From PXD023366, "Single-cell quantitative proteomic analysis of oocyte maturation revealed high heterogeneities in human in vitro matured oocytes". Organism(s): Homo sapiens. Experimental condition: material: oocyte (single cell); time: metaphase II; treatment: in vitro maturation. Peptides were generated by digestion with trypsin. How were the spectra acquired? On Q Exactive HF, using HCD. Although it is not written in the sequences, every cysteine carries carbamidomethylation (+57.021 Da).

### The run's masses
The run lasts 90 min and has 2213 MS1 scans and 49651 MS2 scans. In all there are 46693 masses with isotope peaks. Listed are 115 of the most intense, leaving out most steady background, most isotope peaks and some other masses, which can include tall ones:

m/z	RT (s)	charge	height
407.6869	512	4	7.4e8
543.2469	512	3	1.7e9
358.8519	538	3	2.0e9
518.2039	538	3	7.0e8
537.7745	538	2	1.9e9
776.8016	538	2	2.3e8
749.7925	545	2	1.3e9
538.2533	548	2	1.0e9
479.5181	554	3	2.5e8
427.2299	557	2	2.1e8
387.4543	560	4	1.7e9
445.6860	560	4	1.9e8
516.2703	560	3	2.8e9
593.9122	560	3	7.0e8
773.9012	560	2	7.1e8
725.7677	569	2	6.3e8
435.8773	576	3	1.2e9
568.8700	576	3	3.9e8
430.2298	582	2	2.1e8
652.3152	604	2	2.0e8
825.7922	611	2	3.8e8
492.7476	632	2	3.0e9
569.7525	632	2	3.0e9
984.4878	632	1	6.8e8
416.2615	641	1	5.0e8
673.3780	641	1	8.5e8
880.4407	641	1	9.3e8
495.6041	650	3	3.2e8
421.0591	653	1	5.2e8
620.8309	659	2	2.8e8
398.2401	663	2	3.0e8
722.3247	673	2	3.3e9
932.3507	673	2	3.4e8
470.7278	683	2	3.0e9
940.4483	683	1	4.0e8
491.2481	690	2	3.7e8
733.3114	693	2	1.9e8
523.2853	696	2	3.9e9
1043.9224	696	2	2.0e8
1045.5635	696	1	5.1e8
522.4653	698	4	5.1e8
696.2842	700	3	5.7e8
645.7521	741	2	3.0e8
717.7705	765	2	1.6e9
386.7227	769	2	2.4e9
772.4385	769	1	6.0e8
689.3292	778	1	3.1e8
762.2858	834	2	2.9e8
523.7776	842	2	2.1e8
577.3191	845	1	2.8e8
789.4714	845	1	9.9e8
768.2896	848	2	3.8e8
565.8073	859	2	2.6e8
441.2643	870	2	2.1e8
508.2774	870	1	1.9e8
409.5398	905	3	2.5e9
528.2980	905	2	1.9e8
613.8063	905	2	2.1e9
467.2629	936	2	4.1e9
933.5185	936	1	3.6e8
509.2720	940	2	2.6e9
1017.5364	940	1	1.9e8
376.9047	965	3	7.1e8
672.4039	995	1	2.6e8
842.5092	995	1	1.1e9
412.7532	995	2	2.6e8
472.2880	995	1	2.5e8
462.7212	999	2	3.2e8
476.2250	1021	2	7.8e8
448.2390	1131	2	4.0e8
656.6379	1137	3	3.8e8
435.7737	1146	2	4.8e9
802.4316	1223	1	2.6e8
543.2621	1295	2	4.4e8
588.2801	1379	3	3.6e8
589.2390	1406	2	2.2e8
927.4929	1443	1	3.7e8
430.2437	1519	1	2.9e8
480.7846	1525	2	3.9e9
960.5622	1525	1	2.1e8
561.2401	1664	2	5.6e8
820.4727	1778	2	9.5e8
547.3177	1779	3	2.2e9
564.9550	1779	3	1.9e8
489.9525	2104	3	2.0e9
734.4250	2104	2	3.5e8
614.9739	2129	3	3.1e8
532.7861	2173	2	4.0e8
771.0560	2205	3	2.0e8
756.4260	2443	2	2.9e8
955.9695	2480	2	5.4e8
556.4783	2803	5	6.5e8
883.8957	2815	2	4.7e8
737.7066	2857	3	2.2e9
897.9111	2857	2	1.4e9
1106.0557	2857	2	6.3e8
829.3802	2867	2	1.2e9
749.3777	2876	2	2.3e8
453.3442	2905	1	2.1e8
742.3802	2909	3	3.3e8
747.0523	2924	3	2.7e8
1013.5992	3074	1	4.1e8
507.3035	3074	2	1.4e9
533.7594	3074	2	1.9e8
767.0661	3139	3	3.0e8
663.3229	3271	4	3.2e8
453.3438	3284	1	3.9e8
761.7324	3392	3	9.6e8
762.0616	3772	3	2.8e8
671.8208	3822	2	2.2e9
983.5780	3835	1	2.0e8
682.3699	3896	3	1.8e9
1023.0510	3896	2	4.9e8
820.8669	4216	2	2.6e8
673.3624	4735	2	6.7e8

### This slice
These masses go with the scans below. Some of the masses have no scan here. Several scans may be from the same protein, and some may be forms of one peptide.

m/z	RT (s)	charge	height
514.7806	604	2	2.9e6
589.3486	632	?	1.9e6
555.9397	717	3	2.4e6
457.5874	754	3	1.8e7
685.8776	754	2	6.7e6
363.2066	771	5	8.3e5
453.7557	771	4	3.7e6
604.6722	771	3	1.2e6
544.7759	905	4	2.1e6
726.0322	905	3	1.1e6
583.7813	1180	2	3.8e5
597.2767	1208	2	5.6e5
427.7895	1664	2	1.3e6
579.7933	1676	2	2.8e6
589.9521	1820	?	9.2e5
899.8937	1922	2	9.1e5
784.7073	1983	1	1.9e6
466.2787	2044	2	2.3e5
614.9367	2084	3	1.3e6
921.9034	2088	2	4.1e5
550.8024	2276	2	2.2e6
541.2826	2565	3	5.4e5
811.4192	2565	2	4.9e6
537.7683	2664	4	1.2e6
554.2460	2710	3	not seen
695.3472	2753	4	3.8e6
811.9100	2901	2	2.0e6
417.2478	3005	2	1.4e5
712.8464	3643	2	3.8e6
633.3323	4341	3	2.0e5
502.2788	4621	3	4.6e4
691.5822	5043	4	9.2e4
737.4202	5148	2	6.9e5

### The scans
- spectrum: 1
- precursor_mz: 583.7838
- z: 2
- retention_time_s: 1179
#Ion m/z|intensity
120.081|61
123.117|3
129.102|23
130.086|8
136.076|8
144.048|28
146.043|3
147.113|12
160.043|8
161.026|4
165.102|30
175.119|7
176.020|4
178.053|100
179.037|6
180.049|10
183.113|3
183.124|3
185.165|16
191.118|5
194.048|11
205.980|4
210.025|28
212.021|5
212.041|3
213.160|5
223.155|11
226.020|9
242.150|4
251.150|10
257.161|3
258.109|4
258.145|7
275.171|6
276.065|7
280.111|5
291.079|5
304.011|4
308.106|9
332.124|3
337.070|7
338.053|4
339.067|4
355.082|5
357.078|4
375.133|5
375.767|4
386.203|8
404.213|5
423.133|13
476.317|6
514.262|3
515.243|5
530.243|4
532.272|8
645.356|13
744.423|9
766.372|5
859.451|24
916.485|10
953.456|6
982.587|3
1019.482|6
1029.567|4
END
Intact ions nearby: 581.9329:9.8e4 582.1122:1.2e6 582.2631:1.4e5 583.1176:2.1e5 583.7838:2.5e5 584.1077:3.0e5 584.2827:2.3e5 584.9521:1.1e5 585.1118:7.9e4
Identified fragments: 147.113 is y1 +K, 275.171 is y2 +Q, 404.213 is y3 +E, 532.272 is y4 +Q, 645.356 is y5 +L, 744.423 is y6 +V, 859.451 is y7 +D, 1019.482 is y8 +C, 308.106 is b2 +FC, 423.133 is b3 +D, 129.102 is y1-H2O, 130.086 is y1-NH3, 257.161 is y2-H2O, 258.145 is y2-NH3, 386.203 is y3-H2O, 514.262 is y4-H2O, 515.243 is y4-NH3, 280.111 is a2, 375.133 is int CDV, 120.081 is Imm-F
First choice: FCDVLQEQK (90%)
From: Probable inactive 1-aminocyclopropane-1-carboxylate synthase-like protein 2 (ACCSL, Q4AC99)

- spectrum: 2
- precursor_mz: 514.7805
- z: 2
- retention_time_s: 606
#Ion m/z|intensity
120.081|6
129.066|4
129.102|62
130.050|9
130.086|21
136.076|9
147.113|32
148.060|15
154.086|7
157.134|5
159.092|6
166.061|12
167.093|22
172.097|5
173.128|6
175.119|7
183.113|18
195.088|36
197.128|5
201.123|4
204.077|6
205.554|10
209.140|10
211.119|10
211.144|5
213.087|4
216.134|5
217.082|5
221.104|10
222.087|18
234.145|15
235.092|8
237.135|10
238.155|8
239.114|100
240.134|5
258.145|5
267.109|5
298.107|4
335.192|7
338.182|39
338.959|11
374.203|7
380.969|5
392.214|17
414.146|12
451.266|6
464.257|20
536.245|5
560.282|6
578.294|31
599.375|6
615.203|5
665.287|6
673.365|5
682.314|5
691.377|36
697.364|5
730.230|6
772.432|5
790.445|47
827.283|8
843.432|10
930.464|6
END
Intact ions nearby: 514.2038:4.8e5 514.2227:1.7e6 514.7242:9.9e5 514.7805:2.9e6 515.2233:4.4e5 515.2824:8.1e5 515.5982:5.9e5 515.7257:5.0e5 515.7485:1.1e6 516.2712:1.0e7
Identified fragments: 147.113 is y1 +K, 234.145 is y2 +S, 335.192 is y3 +T, 392.214 is y4 +G, 578.294 is y5 +W, 691.377 is y6 +I, 790.445 is y7 +V, 464.257 is y8++ +H, 239.114 is b2 +TH, 338.182 is b3 +V, 451.266 is b4 +I, 129.102 is y1-H2O, 130.086 is y1-NH3, 216.134 is y2-H2O, 374.203 is y4-H2O, 560.282 is y5-H2O, 673.365 is y6-H2O, 772.432 is y7-H2O, 221.104 is b2-H2O, 211.119 is a2, 209.140 is int HV-CO, 237.135 is int HV, 159.092 is Imm-W
First choice: THVIWGTSK (99%)
From: Probable inactive 1-aminocyclopropane-1-carboxylate synthase-like protein 2 (ACCSL, Q4AC99)

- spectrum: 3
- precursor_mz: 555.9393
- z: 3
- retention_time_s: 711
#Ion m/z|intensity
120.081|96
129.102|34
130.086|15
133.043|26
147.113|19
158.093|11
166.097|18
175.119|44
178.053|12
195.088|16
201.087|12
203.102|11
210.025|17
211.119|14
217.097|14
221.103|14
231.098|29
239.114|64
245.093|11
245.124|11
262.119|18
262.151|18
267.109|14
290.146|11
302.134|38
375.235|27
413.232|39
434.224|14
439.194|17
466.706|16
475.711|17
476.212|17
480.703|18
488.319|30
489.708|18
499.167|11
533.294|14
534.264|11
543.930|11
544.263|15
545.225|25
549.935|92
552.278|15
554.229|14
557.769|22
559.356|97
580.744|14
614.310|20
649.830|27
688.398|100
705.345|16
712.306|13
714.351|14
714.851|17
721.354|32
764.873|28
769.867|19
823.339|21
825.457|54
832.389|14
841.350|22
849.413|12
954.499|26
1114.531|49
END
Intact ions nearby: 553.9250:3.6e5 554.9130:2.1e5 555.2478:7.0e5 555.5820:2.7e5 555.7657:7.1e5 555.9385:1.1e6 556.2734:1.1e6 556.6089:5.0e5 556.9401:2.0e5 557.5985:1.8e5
Identified fragments: 175.119 is y1 +R, 262.151 is y2 +S, 375.235 is y3 +L, 488.319 is y4 +L, 559.356 is y5 +A, 688.398 is y6 +E, 825.457 is y7 +H, 413.232 is y7++, 954.499 is y8 +E, 1114.531 is y9 +C, 557.769 is y9++, 614.310 is y10++ +I, 649.830 is y11++ +A, 714.351 is y12++ +E, 764.873 is y13++ +T, 239.114 is b2 +HT, 439.194 is b4 +EA, 552.278 is b5 +I, 712.306 is b6 +C, 841.350 is b7 +E, 489.708 is b8++ +H, 554.229 is b9++ +E, 158.093 is y1-NH3, 245.124 is y2-NH3, 705.345 is y12-H2O++, 221.103 is b2-H2O, 534.264 is b5-H2O, 823.339 is b7-H2O, 480.703 is b8-H2O++, 545.225 is b9-H2O++, 580.744 is b10-H2O++, 211.119 is a2, 549.935 is p-H2O+++, 201.087 is int EA, 203.102 is int TE-CO, 231.098 is int TE, 267.109 is int EH, 302.134 is int TEA, 133.043 is Imm-C(cam), 714.851 is y12++ isotope
First choice: HTEAICEHEALLSR (99%)
From: Probable inactive 1-aminocyclopropane-1-carboxylate synthase-like protein 2 (ACCSL, Q4AC99)

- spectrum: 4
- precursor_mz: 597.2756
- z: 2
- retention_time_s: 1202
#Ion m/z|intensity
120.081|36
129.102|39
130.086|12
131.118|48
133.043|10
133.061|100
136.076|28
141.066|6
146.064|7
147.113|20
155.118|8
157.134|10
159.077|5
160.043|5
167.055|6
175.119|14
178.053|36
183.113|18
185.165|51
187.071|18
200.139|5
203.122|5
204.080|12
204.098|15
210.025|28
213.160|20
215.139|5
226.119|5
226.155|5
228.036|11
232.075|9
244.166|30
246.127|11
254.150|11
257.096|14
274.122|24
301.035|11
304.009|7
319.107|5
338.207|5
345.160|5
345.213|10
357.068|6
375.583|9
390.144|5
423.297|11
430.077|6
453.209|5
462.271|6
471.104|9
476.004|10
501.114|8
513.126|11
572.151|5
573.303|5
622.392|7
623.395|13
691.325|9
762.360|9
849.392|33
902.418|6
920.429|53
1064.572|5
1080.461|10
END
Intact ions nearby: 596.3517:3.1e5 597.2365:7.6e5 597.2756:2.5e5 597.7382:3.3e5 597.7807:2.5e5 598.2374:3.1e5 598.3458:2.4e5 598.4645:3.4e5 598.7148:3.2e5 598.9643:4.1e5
Identified fragments: 147.113 is y1 +K, 244.166 is y2 +P, 345.213 is y3 +T, 691.325 is y5 +CW, 762.360 is y6 +A, 849.392 is y7 +S, 920.429 is y8 +A, 1080.461 is y9 +C, 274.122 is b2 +LC, 345.160 is b3 +A, 129.102 is y1-H2O, 130.086 is y1-NH3, 226.155 is y2-H2O, 902.418 is y8-H2O, 246.127 is a2, 319.107 is int CAS, 390.144 is int CASA, 133.043 is Imm-C(cam)
First choice: LCASACWTPK (99%)
From: F-box/WD repeat-containing protein 12 (FBXW12, Q6X9E4)

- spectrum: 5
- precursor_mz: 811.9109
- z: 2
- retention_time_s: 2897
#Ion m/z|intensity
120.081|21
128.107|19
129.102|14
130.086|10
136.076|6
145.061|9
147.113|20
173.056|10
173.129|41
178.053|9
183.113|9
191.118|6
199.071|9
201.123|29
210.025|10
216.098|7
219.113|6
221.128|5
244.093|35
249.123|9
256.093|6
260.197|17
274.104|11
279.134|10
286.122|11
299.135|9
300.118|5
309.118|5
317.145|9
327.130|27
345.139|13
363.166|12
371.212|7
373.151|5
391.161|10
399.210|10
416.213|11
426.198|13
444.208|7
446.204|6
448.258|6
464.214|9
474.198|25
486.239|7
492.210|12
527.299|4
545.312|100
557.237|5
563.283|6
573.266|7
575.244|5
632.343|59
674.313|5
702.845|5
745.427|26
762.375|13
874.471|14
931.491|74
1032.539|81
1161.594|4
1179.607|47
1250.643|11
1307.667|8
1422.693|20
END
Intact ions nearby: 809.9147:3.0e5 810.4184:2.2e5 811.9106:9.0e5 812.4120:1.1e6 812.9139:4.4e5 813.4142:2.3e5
Identified fragments: 147.113 is y1 +K, 260.197 is y2 +I, 448.258 is y4 +GM, 545.312 is y5 +P, 632.343 is y6 +S, 745.427 is y7 +I, 874.471 is y8 +E, 931.491 is y9 +G, 1032.539 is y10 +T, 1179.607 is y11 +F, 1250.643 is y12 +A, 1307.667 is y13 +G, 1422.693 is y14 +N(deam), 762.375 is y15++ +T, 201.123 is b2 +VT, 444.208 is b5 +N(deam)GA, 129.102 is y1-H2O, 130.086 is y1-NH3, 1161.594 is y11-H2O, 702.845 is y14-H2O++, 183.113 is b2-H2O, 426.198 is b5-H2O, 573.266 is b6-H2O, 674.313 is b7-H2O, 173.129 is a2, 416.213 is a5, 145.061 is int N(deam)G-CO, 173.056 is int N(deam)G, 191.118 is int AF-CO, 219.113 is int AF, 221.128 is int FT-CO, 244.093 is int N(deam)GA, 249.123 is int FT, 256.093 is int TN(deam)G-H2O, 274.104 is int TN(deam)G, 286.122 is int PGM, 345.139 is int TN(deam)GA, 373.151 is int SPGM, 391.161 is int N(deam)GAF, 120.081 is Imm-F
First choice: VTN(deam)GAFTGEISPGMIK (99%)
From: Triosephosphate isomerase (TPI1, P60174)

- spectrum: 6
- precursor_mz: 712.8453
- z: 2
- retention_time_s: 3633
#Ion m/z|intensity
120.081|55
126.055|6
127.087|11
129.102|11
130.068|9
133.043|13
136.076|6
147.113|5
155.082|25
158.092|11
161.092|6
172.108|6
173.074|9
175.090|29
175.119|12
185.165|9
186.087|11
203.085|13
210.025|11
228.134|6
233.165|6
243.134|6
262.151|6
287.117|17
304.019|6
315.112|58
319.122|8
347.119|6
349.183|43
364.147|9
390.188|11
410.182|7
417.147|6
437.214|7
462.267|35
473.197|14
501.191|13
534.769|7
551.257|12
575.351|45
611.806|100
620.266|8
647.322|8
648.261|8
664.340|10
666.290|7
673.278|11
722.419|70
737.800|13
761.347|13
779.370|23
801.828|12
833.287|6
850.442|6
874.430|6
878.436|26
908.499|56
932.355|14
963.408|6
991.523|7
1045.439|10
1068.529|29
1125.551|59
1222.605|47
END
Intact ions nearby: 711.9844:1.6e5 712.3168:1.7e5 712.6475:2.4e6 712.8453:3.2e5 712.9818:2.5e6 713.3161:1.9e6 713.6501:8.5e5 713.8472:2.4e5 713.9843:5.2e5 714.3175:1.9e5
Identified fragments: 175.119 is y1 +R, 262.151 is y2 +S, 349.183 is y3 +S, 462.267 is y4 +I, 575.351 is y5 +L, 722.419 is y6 +F, 908.499 is y7 +W, 1068.529 is y8 +C, 534.769 is y8++, 1125.551 is y9 +G, 1222.605 is y10 +P, 611.806 is y10++, 647.322 is y11++ +A, 203.085 is b2 +MA, 158.092 is y1-NH3, 175.090 is a2, 127.087 is int PG-CO, 155.082 is int PG, 315.112 is int PGC, 319.122 is int CW-CO, 347.119 is int CW, 501.191 is int PGCW, 648.261 is int PGCWF, 761.347 is int PGCWFL, 120.081 is Imm-F, 133.043 is Imm-C(cam)
First choice: MAPGCWFLISSR (99%)
From: NACHT, LRR and PYD domains-containing protein 11 (NLRP11, P59045)

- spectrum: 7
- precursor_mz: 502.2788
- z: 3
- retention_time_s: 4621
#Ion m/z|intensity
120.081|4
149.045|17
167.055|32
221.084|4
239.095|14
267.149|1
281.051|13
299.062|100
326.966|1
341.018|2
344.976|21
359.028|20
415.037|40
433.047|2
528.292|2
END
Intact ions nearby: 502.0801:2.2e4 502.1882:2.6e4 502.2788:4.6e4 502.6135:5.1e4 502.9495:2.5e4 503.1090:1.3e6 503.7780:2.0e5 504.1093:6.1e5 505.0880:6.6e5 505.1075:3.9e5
Identified fragments: 528.292 is y4, 267.149 is a2, 120.081 is Imm-F
First choice: FFEVILIDPFHK (60%)
From: Large ribosomal subunit protein eL15 (RPL15, P61313), if the peptide is right

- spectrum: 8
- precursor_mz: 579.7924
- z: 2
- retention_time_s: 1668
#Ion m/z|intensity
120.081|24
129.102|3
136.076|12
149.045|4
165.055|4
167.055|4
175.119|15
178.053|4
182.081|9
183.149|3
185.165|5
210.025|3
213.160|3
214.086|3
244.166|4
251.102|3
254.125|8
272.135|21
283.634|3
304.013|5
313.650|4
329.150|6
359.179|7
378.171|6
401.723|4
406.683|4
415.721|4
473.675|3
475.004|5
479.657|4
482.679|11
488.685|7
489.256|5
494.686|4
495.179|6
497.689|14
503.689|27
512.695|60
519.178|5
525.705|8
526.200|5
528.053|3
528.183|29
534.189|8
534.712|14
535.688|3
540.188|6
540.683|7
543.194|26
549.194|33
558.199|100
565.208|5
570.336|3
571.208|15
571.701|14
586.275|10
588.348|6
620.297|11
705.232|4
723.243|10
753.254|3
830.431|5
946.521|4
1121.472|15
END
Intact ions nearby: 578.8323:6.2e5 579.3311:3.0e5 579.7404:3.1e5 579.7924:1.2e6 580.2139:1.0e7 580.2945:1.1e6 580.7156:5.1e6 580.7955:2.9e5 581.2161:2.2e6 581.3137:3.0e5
Identified fragments: 182.081 is y1 +Y, 329.150 is y2 +F, 489.256 is b4, 620.297 is b5 +M, 359.179 is b6++ +P, 830.431 is b7 +L, 415.721 is b7++, 120.081 is Imm-F, 136.076 is Imm-Y
First choice: LTHHMPLFY (75%)
From: NACHT, LRR and PYD domains-containing protein 11 (NLRP11, P59045), if the peptide is right

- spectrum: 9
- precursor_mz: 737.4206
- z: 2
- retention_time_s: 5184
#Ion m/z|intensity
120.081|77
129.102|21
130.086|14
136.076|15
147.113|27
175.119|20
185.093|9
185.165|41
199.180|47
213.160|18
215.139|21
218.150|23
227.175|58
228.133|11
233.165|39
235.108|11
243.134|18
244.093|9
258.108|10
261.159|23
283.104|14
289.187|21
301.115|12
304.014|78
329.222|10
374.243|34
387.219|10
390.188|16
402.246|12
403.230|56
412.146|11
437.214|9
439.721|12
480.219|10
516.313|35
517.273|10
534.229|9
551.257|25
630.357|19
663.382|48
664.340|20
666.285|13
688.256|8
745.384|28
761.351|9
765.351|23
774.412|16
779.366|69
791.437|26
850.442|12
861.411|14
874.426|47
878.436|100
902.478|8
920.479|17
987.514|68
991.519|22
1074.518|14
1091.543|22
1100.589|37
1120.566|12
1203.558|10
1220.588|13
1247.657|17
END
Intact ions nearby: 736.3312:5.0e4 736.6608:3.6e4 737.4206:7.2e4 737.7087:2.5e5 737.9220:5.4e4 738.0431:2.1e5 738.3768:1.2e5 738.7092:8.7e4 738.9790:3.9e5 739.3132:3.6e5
Identified fragments: 175.119 is y1 +R, 402.246 is y3 +NI, 517.273 is y4 +D, 630.357 is y5 +L, 745.384 is y6 +D, 874.426 is y7 +E, 987.514 is y8 +L, 1100.589 is y9 +I, 1247.657 is y10 +F, 227.175 is b2 +LL, 374.243 is b3 +F, 199.180 is a2, 120.081 is Imm-F
First choice: LLFILEDLDNIR (99%)
From: NACHT, LRR and PYD domains-containing protein 11 (NLRP11, P59045)
Probable second peptide in the scan: LGEHNIDVLEGNEQFINAAK, charge 3, m/z 737.71; its peaks: 147.113 is y1, 218.150 is y2, 289.187 is y3, 403.230 is y4, 437.214 is b4, 516.313 is y5, 551.257 is b5, 663.382 is y6, 664.340 is b6, 779.366 is b7, 791.437 is y7, 878.436 is b8, 920.479 is y8, 991.519 is b9, 1091.543 is y10, 1120.566 is b10, 1220.588 is y11

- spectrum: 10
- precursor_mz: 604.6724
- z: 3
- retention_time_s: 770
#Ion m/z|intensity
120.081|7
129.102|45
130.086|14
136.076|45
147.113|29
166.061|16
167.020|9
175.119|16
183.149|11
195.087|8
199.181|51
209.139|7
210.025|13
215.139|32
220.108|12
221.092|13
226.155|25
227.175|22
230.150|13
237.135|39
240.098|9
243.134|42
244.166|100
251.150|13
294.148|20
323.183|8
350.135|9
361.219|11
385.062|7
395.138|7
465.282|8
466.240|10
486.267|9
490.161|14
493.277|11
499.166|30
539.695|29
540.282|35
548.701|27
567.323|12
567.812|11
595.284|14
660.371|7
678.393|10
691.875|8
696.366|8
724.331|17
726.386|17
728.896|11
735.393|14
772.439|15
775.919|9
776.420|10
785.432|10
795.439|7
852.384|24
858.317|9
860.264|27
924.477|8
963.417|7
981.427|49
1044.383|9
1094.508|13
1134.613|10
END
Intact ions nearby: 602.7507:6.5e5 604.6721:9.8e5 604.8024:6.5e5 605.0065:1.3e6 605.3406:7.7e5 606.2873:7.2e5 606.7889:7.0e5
Identified fragments: 147.113 is y1 +K, 244.166 is y2 +P, 567.323 is y5 +HSV, 696.366 is y6 +E, 795.439 is y7 +V, 924.477 is y8 +E, 1134.613 is y10 +PI, 567.812 is y10++, 660.371 is y12++ +GK, 728.896 is y13++ +H, 486.267 is y13+++, 785.432 is y14++ +L, 243.134 is b2 +IE, 493.277 is b4 +LH, 678.393 is b6 +GK, 691.875 is b12++, 735.393 is b13++ +S, 129.102 is y1-H2O, 130.086 is y1-NH3, 226.155 is y2-H2O, 726.386 is b13-H2O++, 775.919 is b14-H2O++, 776.420 is b14-NH3++, 215.139 is a2, 465.282 is a4, 323.183 is int HGK
First choice: IELHGKPIEVEHSVPK (99%)
From: Insulin-like growth factor 2 mRNA-binding protein 3 (IGF2BP3, O00425)

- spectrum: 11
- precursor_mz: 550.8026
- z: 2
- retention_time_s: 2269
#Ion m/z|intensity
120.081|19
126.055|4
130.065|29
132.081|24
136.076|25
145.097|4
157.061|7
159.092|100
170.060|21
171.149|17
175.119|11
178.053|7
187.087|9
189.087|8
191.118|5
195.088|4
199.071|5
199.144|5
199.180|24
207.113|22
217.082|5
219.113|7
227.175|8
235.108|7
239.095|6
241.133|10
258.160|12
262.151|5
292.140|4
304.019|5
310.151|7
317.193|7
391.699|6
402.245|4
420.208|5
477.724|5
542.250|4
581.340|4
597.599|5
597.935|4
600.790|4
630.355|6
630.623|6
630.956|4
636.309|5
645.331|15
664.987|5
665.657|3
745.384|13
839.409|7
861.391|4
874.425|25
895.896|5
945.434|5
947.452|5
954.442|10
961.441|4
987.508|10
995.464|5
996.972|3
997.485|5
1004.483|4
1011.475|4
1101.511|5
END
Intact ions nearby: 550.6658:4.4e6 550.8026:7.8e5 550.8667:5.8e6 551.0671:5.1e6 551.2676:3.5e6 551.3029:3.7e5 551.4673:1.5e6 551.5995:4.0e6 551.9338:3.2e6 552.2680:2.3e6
Compared with scan 9, this peptide measures about 373.24 Da lighter. The peaks in common include that scan's b2, y1, y3, y5, y6, y7 and y8.
Identified fragments: 175.119 is y1 +R, 402.245 is y3 +NI, 630.355 is y5 +LD, 745.384 is y6 +D, 874.425 is y7 +E, 987.508 is y8 +L, 227.175 is b2 +IL, 199.180 is a2
First choice: ILEDLDNIR (99%)
From: NACHT, LRR and PYD domains-containing protein 11 (NLRP11, P59045)

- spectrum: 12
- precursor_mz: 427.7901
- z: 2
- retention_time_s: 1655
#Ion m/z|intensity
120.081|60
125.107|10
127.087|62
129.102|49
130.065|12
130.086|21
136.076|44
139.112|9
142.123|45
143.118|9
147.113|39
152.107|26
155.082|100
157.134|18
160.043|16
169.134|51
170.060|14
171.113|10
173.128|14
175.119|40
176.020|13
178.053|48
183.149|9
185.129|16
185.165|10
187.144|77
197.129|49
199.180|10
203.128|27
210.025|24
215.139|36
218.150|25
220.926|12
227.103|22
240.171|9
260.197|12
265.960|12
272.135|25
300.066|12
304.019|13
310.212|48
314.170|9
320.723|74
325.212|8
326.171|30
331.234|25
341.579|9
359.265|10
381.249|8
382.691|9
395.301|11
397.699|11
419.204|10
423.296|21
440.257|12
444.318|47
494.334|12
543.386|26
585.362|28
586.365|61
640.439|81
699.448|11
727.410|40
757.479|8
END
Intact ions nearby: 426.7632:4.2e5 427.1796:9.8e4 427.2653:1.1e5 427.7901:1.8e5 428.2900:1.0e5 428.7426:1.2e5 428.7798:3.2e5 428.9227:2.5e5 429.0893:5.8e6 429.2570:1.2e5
Identified fragments: 147.113 is y1 +K, 218.150 is y2 +A, 331.234 is y3 +L, 444.318 is y4 +L, 543.386 is y5 +V, 640.439 is y6 +P, 320.723 is y6++, 215.139 is b2 +LT, 129.102 is y1-H2O, 130.086 is y1-NH3, 197.129 is b2-H2O, 187.144 is a2, 310.212 is int PVL, 423.296 is int PVLL, 494.334 is int PVLLA
First choice: LTPVLLAK (99%)
From: Dynactin subunit 2 (DCTN2, Q13561)

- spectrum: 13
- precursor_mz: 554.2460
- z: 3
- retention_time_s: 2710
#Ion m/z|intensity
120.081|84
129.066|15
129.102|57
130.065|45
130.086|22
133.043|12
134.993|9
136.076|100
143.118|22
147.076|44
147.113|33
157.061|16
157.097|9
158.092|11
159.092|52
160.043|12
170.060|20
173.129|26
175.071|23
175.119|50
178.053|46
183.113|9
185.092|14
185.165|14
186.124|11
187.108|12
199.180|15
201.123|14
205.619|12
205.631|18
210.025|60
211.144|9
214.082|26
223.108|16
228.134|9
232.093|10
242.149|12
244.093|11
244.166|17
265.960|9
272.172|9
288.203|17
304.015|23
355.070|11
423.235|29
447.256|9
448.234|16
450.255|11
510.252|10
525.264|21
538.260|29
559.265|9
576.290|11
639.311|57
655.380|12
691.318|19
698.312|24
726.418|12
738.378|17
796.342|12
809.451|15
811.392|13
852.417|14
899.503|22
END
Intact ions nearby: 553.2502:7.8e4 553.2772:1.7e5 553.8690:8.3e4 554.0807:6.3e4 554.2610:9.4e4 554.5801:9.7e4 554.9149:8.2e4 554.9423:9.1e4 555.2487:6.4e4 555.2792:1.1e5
Identified fragments: no assignments
First choice: no peptide assigned

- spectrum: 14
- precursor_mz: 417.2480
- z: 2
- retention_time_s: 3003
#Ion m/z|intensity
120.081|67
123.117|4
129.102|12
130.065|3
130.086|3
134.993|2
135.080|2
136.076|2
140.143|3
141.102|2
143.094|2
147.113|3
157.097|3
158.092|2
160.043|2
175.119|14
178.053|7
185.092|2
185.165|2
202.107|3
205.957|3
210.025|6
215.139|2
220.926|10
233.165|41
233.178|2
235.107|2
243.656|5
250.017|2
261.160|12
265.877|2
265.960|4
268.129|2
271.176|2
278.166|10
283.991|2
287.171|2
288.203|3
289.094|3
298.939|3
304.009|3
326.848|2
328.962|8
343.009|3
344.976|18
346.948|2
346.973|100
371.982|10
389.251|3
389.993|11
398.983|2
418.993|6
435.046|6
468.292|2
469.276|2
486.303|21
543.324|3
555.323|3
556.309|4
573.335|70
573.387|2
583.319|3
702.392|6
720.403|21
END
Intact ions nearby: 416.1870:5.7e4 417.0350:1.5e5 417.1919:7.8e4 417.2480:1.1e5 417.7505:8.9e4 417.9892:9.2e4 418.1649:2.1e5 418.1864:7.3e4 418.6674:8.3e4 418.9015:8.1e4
Identified fragments: 175.119 is y1 +R, 288.203 is y2 +L, 389.251 is y3 +T, 486.303 is y4 +P, 243.656 is y4++, 573.335 is y5 +S, 287.171 is y5++, 720.403 is y6 +F, 261.160 is b2 +LF, 158.092 is y1-NH3, 271.176 is y2-NH3, 468.292 is y4-H2O, 469.276 is y4-NH3, 555.323 is y5-H2O, 556.309 is y5-NH3, 278.166 is y5-H2O++, 702.392 is y6-H2O, 233.165 is a2, 157.097 is int SP-CO, 185.092 is int SP, 215.139 is int TL, 235.107 is int FS, 120.081 is Imm-F
First choice: LFSPTLR (99%)
From: NACHT, LRR and PYD domains-containing protein 11 (NLRP11, P59045)

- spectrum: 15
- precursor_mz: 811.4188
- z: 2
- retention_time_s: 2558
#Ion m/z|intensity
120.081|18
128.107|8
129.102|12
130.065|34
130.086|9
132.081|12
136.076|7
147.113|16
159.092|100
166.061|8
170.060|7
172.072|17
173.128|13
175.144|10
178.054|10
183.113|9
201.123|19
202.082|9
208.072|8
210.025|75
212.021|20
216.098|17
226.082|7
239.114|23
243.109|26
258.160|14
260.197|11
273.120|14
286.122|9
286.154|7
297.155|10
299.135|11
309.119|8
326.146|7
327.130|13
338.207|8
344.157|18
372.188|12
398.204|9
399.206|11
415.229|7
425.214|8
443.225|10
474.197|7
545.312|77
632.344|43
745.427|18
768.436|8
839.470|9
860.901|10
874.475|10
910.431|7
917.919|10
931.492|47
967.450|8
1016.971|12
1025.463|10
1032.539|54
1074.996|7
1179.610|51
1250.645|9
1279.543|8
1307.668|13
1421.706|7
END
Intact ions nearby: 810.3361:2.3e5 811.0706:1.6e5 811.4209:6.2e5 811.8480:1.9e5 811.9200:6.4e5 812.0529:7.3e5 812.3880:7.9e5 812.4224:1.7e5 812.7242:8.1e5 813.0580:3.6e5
Against scan 5, this peptide measures about 0.98 Da lighter. Recurring here: that scan's y6, y7, y8, y9, y10, y11, y12 and y13. Shifted by that mass: that scan's b5 to 443.225, y14 to 1421.706.
Identified fragments: 147.113 is y1 +K, 260.197 is y2 +I, 545.312 is y5 +PGM, 632.344 is y6 +S, 745.427 is y7 +I, 874.475 is y8 +E, 931.492 is y9 +G, 1032.539 is y10 +T, 1179.610 is y11 +F, 1250.645 is y12 +A, 1307.668 is y13 +G, 1421.706 is y14 +N, 201.123 is b2 +VT, 372.188 is b4 +NG, 443.225 is b5 +A, 129.102 is y1-H2O, 130.086 is y1-NH3, 183.113 is b2-H2O, 297.155 is b3-H2O, 425.214 is b5-H2O, 173.128 is a2, 415.229 is a5, 172.072 is int NG, 216.098 is int TN, 243.109 is int NGA, 273.120 is int TNG, 286.122 is int PGM, 344.157 is int TNGA, 399.206 is int PGMI, 120.081 is Imm-F
First choice: VTNGAFTGEISPGMIK (99%)
From: Triosephosphate isomerase (TPI1, P60174)

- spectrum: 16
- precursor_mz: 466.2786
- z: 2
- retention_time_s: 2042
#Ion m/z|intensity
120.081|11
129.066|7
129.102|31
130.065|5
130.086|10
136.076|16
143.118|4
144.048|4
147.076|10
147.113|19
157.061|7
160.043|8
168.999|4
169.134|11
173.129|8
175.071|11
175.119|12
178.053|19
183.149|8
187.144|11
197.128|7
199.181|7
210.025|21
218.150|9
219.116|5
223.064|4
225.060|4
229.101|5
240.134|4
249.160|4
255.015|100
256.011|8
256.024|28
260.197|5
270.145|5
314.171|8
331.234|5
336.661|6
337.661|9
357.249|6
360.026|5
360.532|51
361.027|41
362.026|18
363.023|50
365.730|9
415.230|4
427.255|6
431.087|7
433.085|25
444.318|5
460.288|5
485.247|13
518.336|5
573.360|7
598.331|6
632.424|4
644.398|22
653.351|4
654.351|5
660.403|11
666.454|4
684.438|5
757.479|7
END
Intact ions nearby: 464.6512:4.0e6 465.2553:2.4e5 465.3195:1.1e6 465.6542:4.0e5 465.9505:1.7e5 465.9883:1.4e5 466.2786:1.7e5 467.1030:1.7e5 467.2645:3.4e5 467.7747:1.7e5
Identified fragments: 147.113 is y1 +K, 218.150 is y2 +A, 331.234 is y3 +I, 444.318 is y4 +L, 573.360 is y5 +E, 644.398 is y6 +A, 757.479 is y7 +L, 175.071 is b2 +SS, 129.102 is y1-H2O, 130.086 is y1-NH3, 157.061 is b2-H2O, 270.145 is b3-H2O, 147.076 is a2
First choice: SSLAELIAK (90%)
From: NACHT, LRR and PYD domains-containing protein 11 (NLRP11, P59045)

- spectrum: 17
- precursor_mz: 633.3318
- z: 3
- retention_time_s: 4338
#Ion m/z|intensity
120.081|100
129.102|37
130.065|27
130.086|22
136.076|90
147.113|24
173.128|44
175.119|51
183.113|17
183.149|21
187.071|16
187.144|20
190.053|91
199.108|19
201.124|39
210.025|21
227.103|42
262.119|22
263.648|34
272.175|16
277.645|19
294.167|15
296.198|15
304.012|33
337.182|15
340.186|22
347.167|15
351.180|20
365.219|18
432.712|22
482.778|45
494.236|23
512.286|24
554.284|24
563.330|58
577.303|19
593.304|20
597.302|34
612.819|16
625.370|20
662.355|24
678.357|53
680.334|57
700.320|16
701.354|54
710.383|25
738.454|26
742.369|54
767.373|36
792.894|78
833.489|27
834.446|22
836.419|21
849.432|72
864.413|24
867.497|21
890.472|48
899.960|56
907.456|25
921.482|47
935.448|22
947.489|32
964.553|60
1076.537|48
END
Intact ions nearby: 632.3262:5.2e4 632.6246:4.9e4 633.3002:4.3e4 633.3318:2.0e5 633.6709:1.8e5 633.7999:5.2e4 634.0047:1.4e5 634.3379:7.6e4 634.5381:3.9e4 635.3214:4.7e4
Identified fragments: no assignments
First choice: unknown

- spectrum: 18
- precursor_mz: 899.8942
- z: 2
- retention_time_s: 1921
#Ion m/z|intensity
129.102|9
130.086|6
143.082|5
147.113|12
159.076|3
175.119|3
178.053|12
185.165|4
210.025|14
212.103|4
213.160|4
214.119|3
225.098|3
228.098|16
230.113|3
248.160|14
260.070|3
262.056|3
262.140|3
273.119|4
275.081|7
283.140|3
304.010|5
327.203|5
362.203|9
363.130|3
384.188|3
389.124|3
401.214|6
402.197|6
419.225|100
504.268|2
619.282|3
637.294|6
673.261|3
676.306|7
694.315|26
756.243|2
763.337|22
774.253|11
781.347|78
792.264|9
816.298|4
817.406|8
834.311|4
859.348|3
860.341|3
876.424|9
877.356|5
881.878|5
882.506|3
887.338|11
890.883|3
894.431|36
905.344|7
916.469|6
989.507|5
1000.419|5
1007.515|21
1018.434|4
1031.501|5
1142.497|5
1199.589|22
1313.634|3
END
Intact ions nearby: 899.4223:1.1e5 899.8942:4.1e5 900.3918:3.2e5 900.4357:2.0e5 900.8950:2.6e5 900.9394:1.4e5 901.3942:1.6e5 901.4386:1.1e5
Identified fragments: no assignments
First choice: no peptide assigned

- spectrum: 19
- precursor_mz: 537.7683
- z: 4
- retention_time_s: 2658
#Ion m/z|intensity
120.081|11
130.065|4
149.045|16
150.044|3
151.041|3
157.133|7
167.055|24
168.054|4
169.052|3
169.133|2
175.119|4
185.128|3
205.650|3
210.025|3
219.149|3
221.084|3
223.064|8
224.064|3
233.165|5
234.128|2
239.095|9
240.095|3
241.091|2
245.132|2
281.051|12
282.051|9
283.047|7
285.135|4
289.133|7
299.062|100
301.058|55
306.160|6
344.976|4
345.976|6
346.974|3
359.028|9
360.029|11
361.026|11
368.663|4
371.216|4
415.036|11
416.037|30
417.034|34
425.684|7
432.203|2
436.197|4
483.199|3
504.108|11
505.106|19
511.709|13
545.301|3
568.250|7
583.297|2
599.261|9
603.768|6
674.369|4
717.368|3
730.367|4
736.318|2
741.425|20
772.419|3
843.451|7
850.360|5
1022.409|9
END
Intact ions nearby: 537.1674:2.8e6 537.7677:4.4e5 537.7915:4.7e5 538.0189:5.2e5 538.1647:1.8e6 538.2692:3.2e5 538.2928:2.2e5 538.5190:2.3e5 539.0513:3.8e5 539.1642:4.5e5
Identified fragments: 175.119 is y1 +R, 436.197 is y3 +TC, 599.261 is y4 +Y, 736.318 is y5 +H, 368.663 is y5++, 850.360 is y7 +GG, 425.684 is y7++, 483.199 is y8++ +D, 1022.409 is y9 +G, 511.709 is y9++, 568.250 is y10++ +L, 603.768 is y11++ +A, 772.419 is b6, 843.451 is b7 +A, 233.165 is a2, 120.081 is Imm-F
First choice: IFFHLNAVALGDGGHYTCR (99%)
From: Alpha-1B-glycoprotein (A1BG, P04217)

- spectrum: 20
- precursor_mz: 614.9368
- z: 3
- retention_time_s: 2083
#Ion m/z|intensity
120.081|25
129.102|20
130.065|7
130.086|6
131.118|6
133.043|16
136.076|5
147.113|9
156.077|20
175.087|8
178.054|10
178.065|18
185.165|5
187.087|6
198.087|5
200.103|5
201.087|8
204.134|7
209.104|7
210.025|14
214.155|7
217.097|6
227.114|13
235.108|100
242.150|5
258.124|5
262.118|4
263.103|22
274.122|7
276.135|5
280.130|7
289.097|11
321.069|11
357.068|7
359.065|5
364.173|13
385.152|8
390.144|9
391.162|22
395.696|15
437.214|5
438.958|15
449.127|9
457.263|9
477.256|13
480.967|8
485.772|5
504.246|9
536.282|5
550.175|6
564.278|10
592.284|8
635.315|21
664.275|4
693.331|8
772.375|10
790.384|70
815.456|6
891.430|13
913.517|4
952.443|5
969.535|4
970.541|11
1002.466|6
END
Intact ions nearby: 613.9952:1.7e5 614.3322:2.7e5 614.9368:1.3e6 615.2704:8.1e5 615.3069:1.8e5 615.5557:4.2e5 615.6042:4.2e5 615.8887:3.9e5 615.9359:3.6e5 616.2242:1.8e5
Identified fragments: 156.077 is y1 +H, 227.114 is y2 +A, 364.173 is y3 +H, 477.256 is y4 +L, 592.284 is y5 +D, 693.331 is y6 +T, 790.384 is y7 +P, 395.696 is y7++, 891.430 is y8 +T, 263.103 is b2 +DF, 391.162 is b3 +Q, 504.246 is b4 +L, 664.275 is b5 +C, 209.104 is y2-H2O, 772.375 is y7-H2O, 437.214 is y8-H2O++, 1002.466 is y9-NH3, 235.108 is a2, 214.155 is int QL-CO, 242.150 is int QL, 274.122 is int LC, 276.135 is int FQ, 289.097 is int CQ, 321.069 is int CC, 390.144 is int CQT, 449.127 is int CCQ, 550.175 is int CCQT, 564.278 is int PTDLH, 635.315 is int PTDLHA, 120.081 is Imm-F, 133.043 is Imm-C(cam)
First choice: DFQLCCQTPTDLHAH (99%)
From: NACHT, LRR and PYD domains-containing protein 11 (NLRP11, P59045)

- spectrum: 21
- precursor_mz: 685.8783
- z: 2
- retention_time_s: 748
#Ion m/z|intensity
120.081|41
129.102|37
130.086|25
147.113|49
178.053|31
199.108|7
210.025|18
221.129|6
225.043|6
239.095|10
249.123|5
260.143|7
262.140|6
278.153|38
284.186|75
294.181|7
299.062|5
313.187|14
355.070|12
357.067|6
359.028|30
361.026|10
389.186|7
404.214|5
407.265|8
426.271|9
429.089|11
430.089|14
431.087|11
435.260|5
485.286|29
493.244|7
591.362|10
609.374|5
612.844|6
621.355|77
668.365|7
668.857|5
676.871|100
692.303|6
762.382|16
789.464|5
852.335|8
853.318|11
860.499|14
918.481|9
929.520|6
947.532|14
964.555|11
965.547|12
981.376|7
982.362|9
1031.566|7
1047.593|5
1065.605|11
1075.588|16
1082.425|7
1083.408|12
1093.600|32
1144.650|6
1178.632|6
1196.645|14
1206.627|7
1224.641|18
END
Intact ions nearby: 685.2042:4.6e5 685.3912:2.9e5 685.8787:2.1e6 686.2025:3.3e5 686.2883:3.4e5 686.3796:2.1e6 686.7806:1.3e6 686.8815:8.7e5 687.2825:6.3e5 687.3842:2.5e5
Identified fragments: 147.113 is y1 +K, 278.153 is y2 +M, 493.244 is y4 +SQ, 762.382 is y7 +PTA, 918.481 is y8 +R, 1031.566 is y9 +I, 1144.650 is y10 +L, 621.355 is y11++ +P, 609.374 is b5, 965.547 is b9, 1093.600 is b10 +Q, 1224.641 is b11 +M, 129.102 is y1-H2O, 130.086 is y1-NH3, 260.143 is y2-H2O, 389.186 is y3-NH3, 612.844 is y11-NH3++, 435.260 is b4-H2O, 591.362 is b5-H2O, 789.464 is b7-H2O, 860.499 is b8-H2O, 947.532 is b9-H2O, 1075.588 is b10-H2O, 1206.627 is b11-H2O, 199.108 is a2, 1065.605 is a10, 1196.645 is a11, 676.871 is p-H2O++
First choice: EPLIRPTASQMK (99%)
From: NACHT, LRR and PYD domains-containing protein 11 (NLRP11, P59045)

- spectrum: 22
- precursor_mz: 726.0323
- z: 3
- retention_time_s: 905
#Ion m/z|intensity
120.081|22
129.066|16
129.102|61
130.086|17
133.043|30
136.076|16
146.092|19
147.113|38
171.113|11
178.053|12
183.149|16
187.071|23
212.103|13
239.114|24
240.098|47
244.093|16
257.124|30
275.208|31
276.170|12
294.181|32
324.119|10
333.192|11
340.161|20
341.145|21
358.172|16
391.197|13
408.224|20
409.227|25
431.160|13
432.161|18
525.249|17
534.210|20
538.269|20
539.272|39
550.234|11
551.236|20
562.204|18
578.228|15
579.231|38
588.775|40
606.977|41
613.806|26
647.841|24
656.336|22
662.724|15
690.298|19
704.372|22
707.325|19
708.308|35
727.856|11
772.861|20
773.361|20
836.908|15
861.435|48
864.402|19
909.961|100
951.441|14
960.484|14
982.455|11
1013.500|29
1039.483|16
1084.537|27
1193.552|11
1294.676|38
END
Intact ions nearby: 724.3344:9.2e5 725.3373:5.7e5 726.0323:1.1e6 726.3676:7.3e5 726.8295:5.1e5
Identified fragments: 147.113 is y1 +K, 275.208 is y2 +K, 656.336 is y5 +HED, 1013.500 is y9, 1084.537 is y10 +A, 1294.676 is y12 +PL, 647.841 is y12++, 727.856 is y13++ +C, 861.435 is y16++ +PGL, 909.961 is y17++ +P, 606.977 is y17+++, 960.484 is y18++ +T, 257.124 is b2 +QQ, 358.172 is b3 +T, 951.441 is b18++, 129.102 is y1-H2O, 130.086 is y1-NH3, 239.114 is b2-H2O, 240.098 is b2-NH3, 340.161 is b3-H2O, 341.145 is b3-NH3, 704.372 is b7-H2O, 864.402 is b8-H2O, 129.066 is int AG, 171.113 is int GL, 525.249 is int PPGLC, 133.043 is Imm-C(cam)
First choice: QQTPPGLCPLAGNSVHEDKK (99%)
From: Oligoribonuclease, mitochondrial (REXO2, Q9Y3B8)

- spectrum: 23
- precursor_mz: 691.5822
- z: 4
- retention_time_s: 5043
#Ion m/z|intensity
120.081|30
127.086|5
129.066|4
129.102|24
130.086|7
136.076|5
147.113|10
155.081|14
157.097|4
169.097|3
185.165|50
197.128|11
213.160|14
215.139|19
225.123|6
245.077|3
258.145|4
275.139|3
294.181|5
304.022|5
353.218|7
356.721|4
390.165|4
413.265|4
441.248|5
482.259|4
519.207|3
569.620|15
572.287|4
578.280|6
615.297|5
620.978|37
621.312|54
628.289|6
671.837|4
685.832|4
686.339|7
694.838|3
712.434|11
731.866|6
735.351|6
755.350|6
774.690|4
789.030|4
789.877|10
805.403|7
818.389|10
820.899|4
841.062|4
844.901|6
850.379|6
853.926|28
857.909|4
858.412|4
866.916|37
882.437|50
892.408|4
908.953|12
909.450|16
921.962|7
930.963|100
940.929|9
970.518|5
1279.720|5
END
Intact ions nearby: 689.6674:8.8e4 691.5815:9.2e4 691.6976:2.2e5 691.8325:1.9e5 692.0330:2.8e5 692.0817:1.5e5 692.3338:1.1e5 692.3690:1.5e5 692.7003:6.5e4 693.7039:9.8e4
Identified fragments: 147.113 is y1 +K, 294.181 is y2 +F, 441.248 is y3 +F, 572.287 is y4 +M, 735.351 is y5 +Y, 892.408 is y15++, 940.929 is y16++ +P, 129.102 is y1-H2O, 130.086 is y1-NH3, 225.123 is b2-H2O, 482.259 is b5-H2O, 215.139 is a2, 120.081 is Imm-F, 136.076 is Imm-Y
First choice: EIGVTPASQPGSIIPNSNLDYMFFK, carrying a calcium ion in place of two protons (+37.947 Da) at an undetermined site (40%)
From: NACHT, LRR and PYD domains-containing protein 11 (NLRP11, P59045), if the peptide is right

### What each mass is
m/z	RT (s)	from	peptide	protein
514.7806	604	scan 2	THVIWGTSK	ACCSL
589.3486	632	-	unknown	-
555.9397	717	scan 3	HTEAICEHEALLSR	ACCSL
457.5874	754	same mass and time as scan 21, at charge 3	EPLIRPTASQMK	NLRP11
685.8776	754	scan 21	EPLIRPTASQMK	NLRP11
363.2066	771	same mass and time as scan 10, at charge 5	IELHGKPIEVEHSVPK	IGF2BP3
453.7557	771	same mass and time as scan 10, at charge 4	IELHGKPIEVEHSVPK	IGF2BP3
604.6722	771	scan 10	IELHGKPIEVEHSVPK	IGF2BP3
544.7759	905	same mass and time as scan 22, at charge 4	QQTPPGLCPLAGNSVHEDKK	REXO2
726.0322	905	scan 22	QQTPPGLCPLAGNSVHEDKK	REXO2
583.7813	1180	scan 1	FCDVLQEQK	ACCSL
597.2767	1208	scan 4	LCASACWTPK	FBXW12
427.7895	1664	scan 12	LTPVLLAK	DCTN2
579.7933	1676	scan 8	LTHHMPLFY (uncertain)	NLRP11, if the peptide is right
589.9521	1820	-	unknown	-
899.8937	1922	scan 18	unknown	-
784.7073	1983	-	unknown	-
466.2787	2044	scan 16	SSLAELIAK	NLRP11
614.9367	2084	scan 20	DFQLCCQTPTDLHAH	NLRP11
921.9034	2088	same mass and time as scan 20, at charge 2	DFQLCCQTPTDLHAH	NLRP11
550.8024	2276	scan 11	ILEDLDNIR	NLRP11
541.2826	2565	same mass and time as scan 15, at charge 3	VTNGAFTGEISPGMIK	TPI1
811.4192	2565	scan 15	VTNGAFTGEISPGMIK	TPI1
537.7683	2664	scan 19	IFFHLNAVALGDGGHYTCR	A1BG
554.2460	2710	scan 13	unknown	-
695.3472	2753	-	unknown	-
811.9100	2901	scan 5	VTN(deam)GAFTGEISPGMIK	TPI1
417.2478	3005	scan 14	LFSPTLR	NLRP11
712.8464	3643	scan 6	MAPGCWFLISSR	NLRP11
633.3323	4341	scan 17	unknown	-
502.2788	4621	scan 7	FFEVILIDPFHK (uncertain)	RPL15, if the peptide is right
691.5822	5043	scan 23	EIGVTPASQPGSIIPNSNLDYMFFK with a calcium ion in place of two protons (+37.947 Da); the site is not settled (only a guess)	NLRP11, if the peptide is right
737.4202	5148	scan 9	LLFILEDLDNIR	NLRP11

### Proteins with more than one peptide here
- Scans 1, 2 and 3: 3 peptides of Probable inactive 1-aminocyclopropane-1-carboxylate synthase-like protein 2 (ACCSL, Q4AC99). These scans cover residues 60-73, 387-395 and 546-554 of its 568 residues.
- Scans 6, 9, 11, 14, 16, 20 and 21: 7 peptides of NACHT, LRR and PYD domains-containing protein 11 (NLRP11, P59045). These scans cover residues 197-205, 224-235, 267-278, 358-372, 606-617 and 800-806 of its 1033 residues. Scans 8 and 23 may belong here too.